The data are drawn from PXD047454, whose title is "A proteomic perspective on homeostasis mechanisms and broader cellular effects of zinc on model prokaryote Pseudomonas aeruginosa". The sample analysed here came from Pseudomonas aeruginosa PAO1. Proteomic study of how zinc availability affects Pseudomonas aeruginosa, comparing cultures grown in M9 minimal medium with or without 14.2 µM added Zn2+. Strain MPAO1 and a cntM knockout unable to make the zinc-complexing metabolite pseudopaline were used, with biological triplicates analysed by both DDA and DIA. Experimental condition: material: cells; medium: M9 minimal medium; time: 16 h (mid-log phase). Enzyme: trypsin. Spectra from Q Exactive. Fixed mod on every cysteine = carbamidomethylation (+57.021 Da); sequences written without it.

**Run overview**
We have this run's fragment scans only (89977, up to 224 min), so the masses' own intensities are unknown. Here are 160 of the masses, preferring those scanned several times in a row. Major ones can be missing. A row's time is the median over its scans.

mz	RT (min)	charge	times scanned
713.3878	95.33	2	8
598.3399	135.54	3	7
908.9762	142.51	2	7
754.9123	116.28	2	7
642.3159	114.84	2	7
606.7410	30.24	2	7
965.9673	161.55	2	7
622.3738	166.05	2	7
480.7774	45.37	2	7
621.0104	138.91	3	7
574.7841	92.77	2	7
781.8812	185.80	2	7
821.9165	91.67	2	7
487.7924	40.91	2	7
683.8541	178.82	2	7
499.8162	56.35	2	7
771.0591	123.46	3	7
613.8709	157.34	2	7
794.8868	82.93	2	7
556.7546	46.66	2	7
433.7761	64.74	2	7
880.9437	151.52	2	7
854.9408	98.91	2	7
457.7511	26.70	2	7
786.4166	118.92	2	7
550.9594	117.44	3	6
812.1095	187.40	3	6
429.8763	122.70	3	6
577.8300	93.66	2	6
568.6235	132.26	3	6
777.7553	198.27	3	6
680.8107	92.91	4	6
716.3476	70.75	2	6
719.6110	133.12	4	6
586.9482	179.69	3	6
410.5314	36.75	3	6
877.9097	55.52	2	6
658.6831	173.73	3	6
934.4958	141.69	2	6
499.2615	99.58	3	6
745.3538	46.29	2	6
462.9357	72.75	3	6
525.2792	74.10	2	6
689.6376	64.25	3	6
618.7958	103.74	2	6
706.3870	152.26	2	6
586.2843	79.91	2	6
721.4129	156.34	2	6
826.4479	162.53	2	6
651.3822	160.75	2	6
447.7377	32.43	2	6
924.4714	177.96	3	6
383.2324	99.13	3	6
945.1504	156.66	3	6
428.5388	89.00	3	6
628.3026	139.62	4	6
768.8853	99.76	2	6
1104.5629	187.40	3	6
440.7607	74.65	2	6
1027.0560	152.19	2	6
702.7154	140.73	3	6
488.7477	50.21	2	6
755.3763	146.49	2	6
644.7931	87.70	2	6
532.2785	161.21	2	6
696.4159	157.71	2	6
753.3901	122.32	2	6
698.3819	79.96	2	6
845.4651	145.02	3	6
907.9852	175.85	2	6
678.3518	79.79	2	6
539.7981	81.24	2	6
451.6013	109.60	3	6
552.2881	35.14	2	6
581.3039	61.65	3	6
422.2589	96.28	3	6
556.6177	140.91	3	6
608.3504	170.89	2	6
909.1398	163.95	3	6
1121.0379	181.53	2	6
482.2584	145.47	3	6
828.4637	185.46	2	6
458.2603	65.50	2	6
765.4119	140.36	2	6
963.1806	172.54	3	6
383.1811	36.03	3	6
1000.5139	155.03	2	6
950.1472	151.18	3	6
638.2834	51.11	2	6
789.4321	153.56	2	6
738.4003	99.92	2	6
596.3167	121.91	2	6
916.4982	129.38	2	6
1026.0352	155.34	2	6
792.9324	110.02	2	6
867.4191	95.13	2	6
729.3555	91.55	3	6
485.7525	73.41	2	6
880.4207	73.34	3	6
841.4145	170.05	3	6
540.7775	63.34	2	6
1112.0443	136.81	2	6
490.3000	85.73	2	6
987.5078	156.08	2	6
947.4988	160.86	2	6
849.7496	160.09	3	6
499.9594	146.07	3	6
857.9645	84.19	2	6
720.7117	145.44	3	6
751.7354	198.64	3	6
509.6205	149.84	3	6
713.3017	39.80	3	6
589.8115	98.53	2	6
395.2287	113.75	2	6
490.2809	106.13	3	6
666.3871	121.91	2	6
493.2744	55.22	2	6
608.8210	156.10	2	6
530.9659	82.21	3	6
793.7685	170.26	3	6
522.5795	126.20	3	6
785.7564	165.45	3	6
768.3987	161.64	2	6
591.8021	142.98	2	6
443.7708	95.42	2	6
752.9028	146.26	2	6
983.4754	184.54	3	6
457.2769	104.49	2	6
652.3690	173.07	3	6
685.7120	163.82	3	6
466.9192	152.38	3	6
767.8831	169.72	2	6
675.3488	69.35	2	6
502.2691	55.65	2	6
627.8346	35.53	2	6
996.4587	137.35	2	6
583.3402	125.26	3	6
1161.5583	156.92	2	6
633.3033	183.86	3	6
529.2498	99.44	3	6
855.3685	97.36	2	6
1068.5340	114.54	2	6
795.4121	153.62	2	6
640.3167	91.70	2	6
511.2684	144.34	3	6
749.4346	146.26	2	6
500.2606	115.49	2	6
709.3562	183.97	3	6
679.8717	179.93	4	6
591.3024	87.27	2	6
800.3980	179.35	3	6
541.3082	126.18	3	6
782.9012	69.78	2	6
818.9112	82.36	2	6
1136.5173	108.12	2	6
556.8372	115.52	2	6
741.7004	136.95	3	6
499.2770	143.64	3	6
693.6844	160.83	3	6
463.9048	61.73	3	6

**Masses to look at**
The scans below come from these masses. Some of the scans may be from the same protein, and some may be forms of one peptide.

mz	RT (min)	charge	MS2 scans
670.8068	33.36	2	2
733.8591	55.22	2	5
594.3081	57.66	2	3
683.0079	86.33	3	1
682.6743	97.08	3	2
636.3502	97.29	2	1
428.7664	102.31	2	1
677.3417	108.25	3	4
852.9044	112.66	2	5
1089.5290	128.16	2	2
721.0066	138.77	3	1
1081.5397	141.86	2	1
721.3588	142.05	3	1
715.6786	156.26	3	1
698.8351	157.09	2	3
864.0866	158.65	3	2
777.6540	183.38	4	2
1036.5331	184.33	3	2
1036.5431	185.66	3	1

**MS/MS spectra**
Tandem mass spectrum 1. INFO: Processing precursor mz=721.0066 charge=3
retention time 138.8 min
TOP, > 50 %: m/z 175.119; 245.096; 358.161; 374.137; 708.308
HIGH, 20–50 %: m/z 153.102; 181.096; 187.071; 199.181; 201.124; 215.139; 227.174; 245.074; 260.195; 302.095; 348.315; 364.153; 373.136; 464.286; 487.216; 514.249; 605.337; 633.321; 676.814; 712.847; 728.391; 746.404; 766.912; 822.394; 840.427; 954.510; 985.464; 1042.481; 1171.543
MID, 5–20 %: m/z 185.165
Ranking: {"FKDEIIPM(+15.99)EGYDENGFLK": 0.90}
Protein: 3-ketoacyl-CoA thiolase (fadA, Q9HZJ3)
Fragment ions: y2 = 260.195; int(DEI) = 358.161; int(PM(+15.99)E) = 374.137; y4 = 464.286; int(IPM(+15.99)E) = 487.216; b5 = 633.321; y12++ = 708.308; b6-H2O = 728.391; b6 = 746.404; y7 = 822.394; y8 = 985.464; y9 = 1042.481

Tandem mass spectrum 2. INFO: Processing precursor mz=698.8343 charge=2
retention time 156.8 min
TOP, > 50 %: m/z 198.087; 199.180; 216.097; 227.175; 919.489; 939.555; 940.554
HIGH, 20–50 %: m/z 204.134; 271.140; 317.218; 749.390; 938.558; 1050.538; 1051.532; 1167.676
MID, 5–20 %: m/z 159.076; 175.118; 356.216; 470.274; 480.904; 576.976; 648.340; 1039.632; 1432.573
Ranking: {"ASGMMGLTAEMLGK": 0.99}
Protein: 3-ketoacyl-CoA thiolase (fadA, Q9HZJ3)
Fragment ions: b2 = 159.076; b3-H2O = 198.087; y2 = 204.134; b3 = 216.097; y3 = 317.218; y6 = 648.340; y7 = 749.390; y9 = 919.489; y10 = 1050.538; y10 isotope = 1051.532

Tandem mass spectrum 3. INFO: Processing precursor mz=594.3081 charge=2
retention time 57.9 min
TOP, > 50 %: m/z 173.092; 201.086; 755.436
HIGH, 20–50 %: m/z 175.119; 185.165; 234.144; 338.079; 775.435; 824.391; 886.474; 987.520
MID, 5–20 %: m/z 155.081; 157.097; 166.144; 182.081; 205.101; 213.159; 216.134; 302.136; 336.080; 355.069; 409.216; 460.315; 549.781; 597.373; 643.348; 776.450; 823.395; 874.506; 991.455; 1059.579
Ranking: {"AETMSAHLISK": 0.99}
Protein: 3-ketoacyl-CoA thiolase (fadA, Q9HZJ3)
Fragment ions: a2 = 173.092; b2 = 201.086; y2-H2O = 216.134; y2 = 234.144; b3 = 302.136; int(SAHL) = 409.216; y4 = 460.315; y10-H2O++ = 549.781; y5 = 597.373; y7 = 755.436; y8 = 886.474; y9 = 987.520

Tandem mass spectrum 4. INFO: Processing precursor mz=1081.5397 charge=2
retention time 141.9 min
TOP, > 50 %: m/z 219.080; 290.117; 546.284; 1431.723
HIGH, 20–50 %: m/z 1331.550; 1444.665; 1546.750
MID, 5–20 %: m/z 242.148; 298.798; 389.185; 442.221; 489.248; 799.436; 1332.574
Ranking: {"SMAVAGVDPAIMGYGPVPSTNK": 0.90}
Protein: 3-ketoacyl-CoA thiolase (fadA, Q9HZJ3)
Fragment ions: b2 = 219.080; int(AVA) = 242.148; b3 = 290.117; b4 = 389.185; b5-H2O = 442.221; y5 = 546.284; y8 = 799.436; y14 = 1431.723; y15 = 1546.750

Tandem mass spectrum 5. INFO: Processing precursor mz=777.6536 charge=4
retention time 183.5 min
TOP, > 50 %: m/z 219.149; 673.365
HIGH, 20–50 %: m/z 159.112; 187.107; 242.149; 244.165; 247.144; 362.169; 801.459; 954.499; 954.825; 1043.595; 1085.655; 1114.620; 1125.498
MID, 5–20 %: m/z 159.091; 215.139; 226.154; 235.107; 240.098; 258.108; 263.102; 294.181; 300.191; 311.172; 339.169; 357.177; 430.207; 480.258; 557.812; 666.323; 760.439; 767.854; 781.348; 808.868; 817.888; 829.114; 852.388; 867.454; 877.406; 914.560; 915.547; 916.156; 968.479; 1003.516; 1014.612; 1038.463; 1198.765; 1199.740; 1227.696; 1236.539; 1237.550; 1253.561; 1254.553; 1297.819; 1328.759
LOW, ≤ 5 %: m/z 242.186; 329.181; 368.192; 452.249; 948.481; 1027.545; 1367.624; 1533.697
Ranking: {"VFDFDETIRPETTVETLAELKPAFNPK": 0.90}
Protein: 3-ketoacyl-CoA thiolase (fadA, Q9HZJ3)
Fragment ions: int(TI) = 215.139; a2 = 219.149; y2-H2O = 226.154; int(FD-CO) = 235.107; int(LK) = 242.186; y2 = 244.165; b2 = 247.144; int(FD) = 263.102; b3 = 362.169; int(PAFN) = 430.207; y10++ = 557.812; b11-H2O++ = 666.323; y6 = 673.365; b13-NH3++ = 767.854; y7 = 801.459; y8 = 914.560; y24+++ = 916.156; y25+++ = 954.499; y25+++ isotope = 954.825; y26+++ = 1003.516; y9 = 1043.595; y10 = 1114.620; y11 = 1227.696; y12 = 1328.759; b13-H2O = 1533.697
Probable second peptide in the scan: SVLQSWADGEWFK, 2+, precursor 776.87. Ions: b2 = 187.107; y2 = 294.181; b3 = 300.191; y3 = 480.258; y6 = 781.348; y7 = 852.388; y8 = 1038.463; y9 = 1125.498; y10 = 1253.561

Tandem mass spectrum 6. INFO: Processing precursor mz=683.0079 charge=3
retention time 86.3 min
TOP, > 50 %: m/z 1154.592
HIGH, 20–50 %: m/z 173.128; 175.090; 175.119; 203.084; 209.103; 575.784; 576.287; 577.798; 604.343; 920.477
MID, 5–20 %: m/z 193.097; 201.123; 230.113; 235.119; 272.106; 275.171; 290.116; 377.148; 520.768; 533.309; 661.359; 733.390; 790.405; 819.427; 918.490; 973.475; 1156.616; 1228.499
Ranking: {"MASLM(+15.99)TQIPHTSAAQTVSR selected as M+1": 0.90}
Protein: 3-ketoacyl-CoA thiolase (fadA, Q9HZJ3)
Fragment ions: int(SL-CO) = 173.128; a2 = 175.090; y1 = 175.119; int(SL) = 201.123; b2 = 203.084; int(TQ) = 230.113; int(PH) = 235.119; b3-H2O = 272.106; b3 = 290.116; int(M(+15.99)TQ) = 377.148; y11++ = 577.798; y6 = 661.359; y8 = 819.427; y9 = 920.477; y11 = 1154.592

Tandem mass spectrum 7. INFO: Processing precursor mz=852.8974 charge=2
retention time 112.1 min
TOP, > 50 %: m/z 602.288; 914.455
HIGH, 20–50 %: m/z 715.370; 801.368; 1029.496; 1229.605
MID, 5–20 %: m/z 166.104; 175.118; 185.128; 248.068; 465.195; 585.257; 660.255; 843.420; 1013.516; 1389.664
Ranking: no peptide assigned

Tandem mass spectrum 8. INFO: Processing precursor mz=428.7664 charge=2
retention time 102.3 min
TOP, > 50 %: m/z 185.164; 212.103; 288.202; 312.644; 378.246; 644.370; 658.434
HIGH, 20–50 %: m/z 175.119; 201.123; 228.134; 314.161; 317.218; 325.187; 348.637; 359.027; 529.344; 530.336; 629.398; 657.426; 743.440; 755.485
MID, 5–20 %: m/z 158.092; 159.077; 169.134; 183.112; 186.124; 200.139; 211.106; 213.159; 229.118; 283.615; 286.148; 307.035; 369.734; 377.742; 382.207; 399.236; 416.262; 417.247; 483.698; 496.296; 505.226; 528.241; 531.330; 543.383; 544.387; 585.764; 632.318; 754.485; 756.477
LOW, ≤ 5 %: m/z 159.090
Ranking: {"LNVIELR": 0.90}
Protein: Response regulator protein PilR (pilR, Q00934)
Fragment ions: y1-NH3 = 158.092; y1 = 175.119; a2 = 200.139; b2-NH3 = 211.106; b2 = 228.134; y2 = 288.202; y3-H2O = 399.236; y3 = 417.247; y5 = 629.398; y6 = 743.440
Probable second peptide in the scan: VPNIIGIK, 2+, precursor 427.28. Ions: y3 = 317.218; y5 = 543.383; y6 = 657.426; y7 = 754.485

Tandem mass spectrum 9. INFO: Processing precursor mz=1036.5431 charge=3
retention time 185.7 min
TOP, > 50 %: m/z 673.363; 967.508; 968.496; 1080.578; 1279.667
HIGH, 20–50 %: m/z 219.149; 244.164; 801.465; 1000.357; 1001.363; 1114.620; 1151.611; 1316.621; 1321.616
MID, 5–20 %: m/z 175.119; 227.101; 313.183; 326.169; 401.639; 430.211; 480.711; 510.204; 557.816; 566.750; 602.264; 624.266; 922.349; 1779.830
Same neutral mass as scan 5, in a different charge state, but 2 min later. Shared peaks include that scan's y2, y6, y7, y10 and y10++.
Ranking: {"VFDFDETIRPETTVETLAELKPAFNPK": 0.55}
Protein: 3-ketoacyl-CoA thiolase (fadA, Q9HZJ3), if the peptide is right
Fragment ions: a2 = 219.149; y2 = 244.164; y10++ = 557.816; b5 = 624.266; y6 = 673.363; y7 = 801.465; y10 = 1114.620; b15 = 1779.830

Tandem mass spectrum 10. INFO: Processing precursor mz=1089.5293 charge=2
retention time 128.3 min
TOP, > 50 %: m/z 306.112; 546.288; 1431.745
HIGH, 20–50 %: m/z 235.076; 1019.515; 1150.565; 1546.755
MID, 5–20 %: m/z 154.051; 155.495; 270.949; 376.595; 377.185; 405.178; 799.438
Against scan 4, this peptide measures about 15.98 Da heavier. The peaks in common include scan 4's y5, y8, y14 and y15.
Ranking: {"SM(+15.99)AVAGVDPAIMGYGPVPSTNK": 0.90}
Protein: 3-ketoacyl-CoA thiolase (fadA, Q9HZJ3)
Fragment ions: b2 = 235.076; b3 = 306.112; a4 = 377.185; b4 = 405.178; y5 = 546.288; y8 = 799.438; y10 = 1019.515; y11 = 1150.565; y14 = 1431.745; y15 = 1546.755

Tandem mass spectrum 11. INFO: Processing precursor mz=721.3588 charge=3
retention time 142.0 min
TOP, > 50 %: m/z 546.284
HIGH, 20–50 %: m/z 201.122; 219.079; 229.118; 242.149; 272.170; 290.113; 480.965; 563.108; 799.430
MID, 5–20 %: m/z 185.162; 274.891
Same neutral mass as scan 4, in a different charge state and at about the same time. Shared peaks include scan 4's b2, b3, y5 and y8.
Ranking: {"SMAVAGVDPAIMGYGPVPSTNK": 0.60}
Protein: 3-ketoacyl-CoA thiolase (fadA, Q9HZJ3), if the peptide is right
Fragment ions: b2 = 219.079; int(AVA) = 242.149; b3 = 290.113; y5 = 546.284; y8 = 799.430

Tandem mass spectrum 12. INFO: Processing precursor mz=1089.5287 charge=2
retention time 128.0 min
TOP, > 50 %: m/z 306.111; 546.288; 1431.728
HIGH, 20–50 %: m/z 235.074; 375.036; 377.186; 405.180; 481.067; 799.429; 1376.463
The same precursor as scan 10 and at about the same time. The peaks in common include that scan's b2, b3, b4, y5, y8 and y14.
Ranking: {"SM(+15.99)AVAGVDPAIMGYGPVPSTNK": 0.90}
Protein: 3-ketoacyl-CoA thiolase (fadA, Q9HZJ3)
Fragment ions: b2 = 235.074; b3 = 306.111; a4 = 377.186; b4 = 405.180; y5 = 546.288; y8 = 799.429; y14 = 1431.728

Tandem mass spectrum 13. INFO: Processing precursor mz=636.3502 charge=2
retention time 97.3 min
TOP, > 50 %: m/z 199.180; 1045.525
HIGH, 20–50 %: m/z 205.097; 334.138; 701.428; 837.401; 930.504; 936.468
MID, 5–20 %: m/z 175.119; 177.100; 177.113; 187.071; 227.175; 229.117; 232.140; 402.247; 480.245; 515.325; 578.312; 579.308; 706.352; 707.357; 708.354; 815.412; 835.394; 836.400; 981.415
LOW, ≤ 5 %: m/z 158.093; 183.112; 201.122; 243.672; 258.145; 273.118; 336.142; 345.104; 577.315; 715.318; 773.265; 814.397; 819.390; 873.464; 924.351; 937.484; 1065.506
Ranking: {"LIDGGDSVIAVGR": 0.99}
Protein: SnoaL-like domain-containing protein (PA1817, Q9I2S8)
Fragment ions: y1-NH3 = 158.093; y1 = 175.119; a2 = 199.180; int(ID-CO) = 201.122; b2 = 227.175; int(ID) = 229.117; y2 = 232.140; int(DGGD) = 345.104; y4 = 402.247; y5 = 515.325; y7 = 701.428; y9 = 873.464; y10 = 930.504; y11 = 1045.525

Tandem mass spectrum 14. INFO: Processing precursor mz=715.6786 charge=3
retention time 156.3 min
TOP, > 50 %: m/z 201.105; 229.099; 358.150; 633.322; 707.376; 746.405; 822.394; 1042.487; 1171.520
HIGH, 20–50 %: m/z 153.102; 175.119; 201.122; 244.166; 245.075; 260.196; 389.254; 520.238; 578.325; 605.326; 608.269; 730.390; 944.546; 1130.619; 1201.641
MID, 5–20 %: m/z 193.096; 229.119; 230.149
Relative to scan 1, the neutral mass is about 15.98 Da lighter. Recurring here: that scan's b5, b6, y2, y7 and y9.
Ranking: {"FKDEIIPMEGYDENGFLK": 0.99}
Protein: 3-ketoacyl-CoA thiolase (fadA, Q9HZJ3)
Fragment ions: int(PM-CO) = 201.105; int(PM) = 229.099; int(DE) = 245.075; y2 = 260.196; y3-H2O = 389.254; b4 = 520.238; y5 = 578.325; a5 = 605.326; b5 = 633.322; b6 = 746.405; y7 = 822.394; y9 = 1042.487; y10 = 1171.520

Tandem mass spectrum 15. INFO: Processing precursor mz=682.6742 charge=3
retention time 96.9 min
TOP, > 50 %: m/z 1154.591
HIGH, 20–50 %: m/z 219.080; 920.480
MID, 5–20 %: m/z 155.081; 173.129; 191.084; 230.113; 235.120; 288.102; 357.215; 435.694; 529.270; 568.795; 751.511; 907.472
Ranking: {"M(+15.99)ASLMTQIPHTSAAQTVSR": 0.60}
Protein: 3-ketoacyl-CoA thiolase (fadA, Q9HZJ3), if the peptide is right
Fragment ions: b2-CH4SO = 155.081; a2 = 191.084; b2 = 219.080; int(TQ) = 230.113; int(PH) = 235.120; b3-H2O = 288.102; y10++ = 529.270; y11-H2O++ = 568.795; y9 = 920.480; y11 = 1154.591

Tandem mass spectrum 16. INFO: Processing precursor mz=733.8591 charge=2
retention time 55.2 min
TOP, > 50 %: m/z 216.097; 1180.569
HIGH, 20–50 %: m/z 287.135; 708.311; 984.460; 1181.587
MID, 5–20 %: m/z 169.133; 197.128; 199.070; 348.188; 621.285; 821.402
Ranking: {"SQAPVYISGESGSGK": 0.99}
Protein: Response regulator protein PilR (pilR, Q00934)
Fragment ions: int(PV-CO) = 169.133; int(PV) = 197.128; b2-NH3 = 199.070; b2 = 216.097; b3 = 287.135; y4 = 348.188; y7 = 621.285; y8 = 708.311; y9 = 821.402; y10 = 984.460; y12 = 1180.569

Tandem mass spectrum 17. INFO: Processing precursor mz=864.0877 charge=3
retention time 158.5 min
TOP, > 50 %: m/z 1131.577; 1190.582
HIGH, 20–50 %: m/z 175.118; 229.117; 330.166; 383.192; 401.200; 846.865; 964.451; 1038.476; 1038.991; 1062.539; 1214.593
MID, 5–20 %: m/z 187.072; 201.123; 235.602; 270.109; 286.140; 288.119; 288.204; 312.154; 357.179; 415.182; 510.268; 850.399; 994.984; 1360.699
Ranking: no peptide assigned

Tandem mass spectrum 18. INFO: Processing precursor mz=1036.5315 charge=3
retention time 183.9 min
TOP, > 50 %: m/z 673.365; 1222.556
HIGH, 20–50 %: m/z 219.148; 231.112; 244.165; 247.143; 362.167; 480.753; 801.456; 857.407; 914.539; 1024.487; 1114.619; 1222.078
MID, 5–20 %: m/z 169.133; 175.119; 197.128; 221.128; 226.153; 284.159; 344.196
The same neutral mass as scan 5, at another charge and at about the same time. Recurring here: scan 5's b2, b3, y2, y6, y7 and y10.
Ranking: {"VFDFDETIRPETTVETLAELKPAFNPK": 0.90}
Protein: 3-ketoacyl-CoA thiolase (fadA, Q9HZJ3)
Fragment ions: a2 = 219.148; y2-H2O = 226.153; y2 = 244.165; b2 = 247.143; b3 = 362.167; y6 = 673.365; y7 = 801.456; y8 = 914.539; b18-NH3++ = 1024.487; y10 = 1114.619

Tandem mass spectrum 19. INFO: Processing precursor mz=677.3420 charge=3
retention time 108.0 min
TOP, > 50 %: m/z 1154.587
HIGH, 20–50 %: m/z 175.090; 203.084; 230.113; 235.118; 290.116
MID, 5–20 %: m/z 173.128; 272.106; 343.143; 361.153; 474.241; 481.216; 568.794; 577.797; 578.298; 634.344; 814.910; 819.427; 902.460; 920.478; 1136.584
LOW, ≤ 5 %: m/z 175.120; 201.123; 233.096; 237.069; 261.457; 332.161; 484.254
Ranking: {"MASLMTQIPHTSAAQTVSR": 0.90}
Protein: 3-ketoacyl-CoA thiolase (fadA, Q9HZJ3)
Fragment ions: int(SL-CO) = 173.128; a2 = 175.090; y1 = 175.120; int(SL) = 201.123; b2 = 203.084; int(TQ) = 230.113; int(MT) = 233.096; int(PH) = 235.118; b3-H2O = 272.106; b3 = 290.116; int(SLM) = 332.161; int(MTQ-H2O) = 343.143; int(MTQ) = 361.153; y11-H2O++ = 568.794; y11++ = 577.797; y11++ isotope = 578.298; y12++ = 634.344; y8 = 819.427; y9-H2O = 902.460; y9 = 920.478; y11-H2O = 1136.584; y11 = 1154.587

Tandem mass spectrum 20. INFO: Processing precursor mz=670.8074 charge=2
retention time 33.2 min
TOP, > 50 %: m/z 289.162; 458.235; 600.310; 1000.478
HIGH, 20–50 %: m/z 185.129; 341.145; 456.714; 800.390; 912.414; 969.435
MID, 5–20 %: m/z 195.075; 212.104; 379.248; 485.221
Ranking: {"NPEAEEAPVDNR": 0.90}
Protein: Response regulator protein PilR (pilR, Q00934)
Fragment ions: b2-NH3 = 195.075; b2 = 212.104; y2 = 289.162; b3 = 341.145; y5 = 600.310; y7 = 800.390; y8-NH3 = 912.414; y9 = 1000.478

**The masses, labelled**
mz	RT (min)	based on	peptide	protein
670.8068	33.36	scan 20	NPEAEEAPVDNR	pilR
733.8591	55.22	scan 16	SQAPVYISGESGSGK	pilR
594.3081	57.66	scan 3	AETMSAHLISK	fadA
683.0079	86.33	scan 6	MASLM(+15.99)TQIPHTSAAQTVSR selected as M+1	fadA
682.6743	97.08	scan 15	M(+15.99)ASLMTQIPHTSAAQTVSR (uncertain)	fadA, if the peptide is right
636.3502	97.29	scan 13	LIDGGDSVIAVGR	SnoaL-like domain-containing protein (Q9I2S8)
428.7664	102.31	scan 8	LNVIELR	pilR
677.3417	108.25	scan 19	MASLMTQIPHTSAAQTVSR	fadA
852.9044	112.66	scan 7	not assigned	-
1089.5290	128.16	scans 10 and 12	SM(+15.99)AVAGVDPAIMGYGPVPSTNK	fadA
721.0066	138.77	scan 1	FKDEIIPM(+15.99)EGYDENGFLK	fadA
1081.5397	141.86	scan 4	SMAVAGVDPAIMGYGPVPSTNK	fadA
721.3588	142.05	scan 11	SMAVAGVDPAIMGYGPVPSTNK (uncertain)	fadA, if the peptide is right
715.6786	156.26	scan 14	FKDEIIPMEGYDENGFLK	fadA
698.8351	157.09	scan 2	ASGMMGLTAEMLGK	fadA
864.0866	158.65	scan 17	not assigned	-
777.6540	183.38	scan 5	VFDFDETIRPETTVETLAELKPAFNPK	fadA
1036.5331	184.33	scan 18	VFDFDETIRPETTVETLAELKPAFNPK	fadA
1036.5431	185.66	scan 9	VFDFDETIRPETTVETLAELKPAFNPK (uncertain)	fadA, if the peptide is right

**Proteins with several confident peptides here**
- Scans 1, 2, 3, 4, 5, 6, 10, 12, 14, 18 and 19: 6 peptides of 3-ketoacyl-CoA thiolase (fadA, Q9HZJ3). These scans cover residues 31-41, 75-93, 147-160, 189-233 and 273-294 of its 391 residues. Scans 9, 11 and 15 may belong here too.
- Scans 8, 16 and 20: 3 peptides of Response regulator protein PilR (pilR, Q00934). These scans cover residues 123-134, 155-169 and 296-302 of its 445 residues.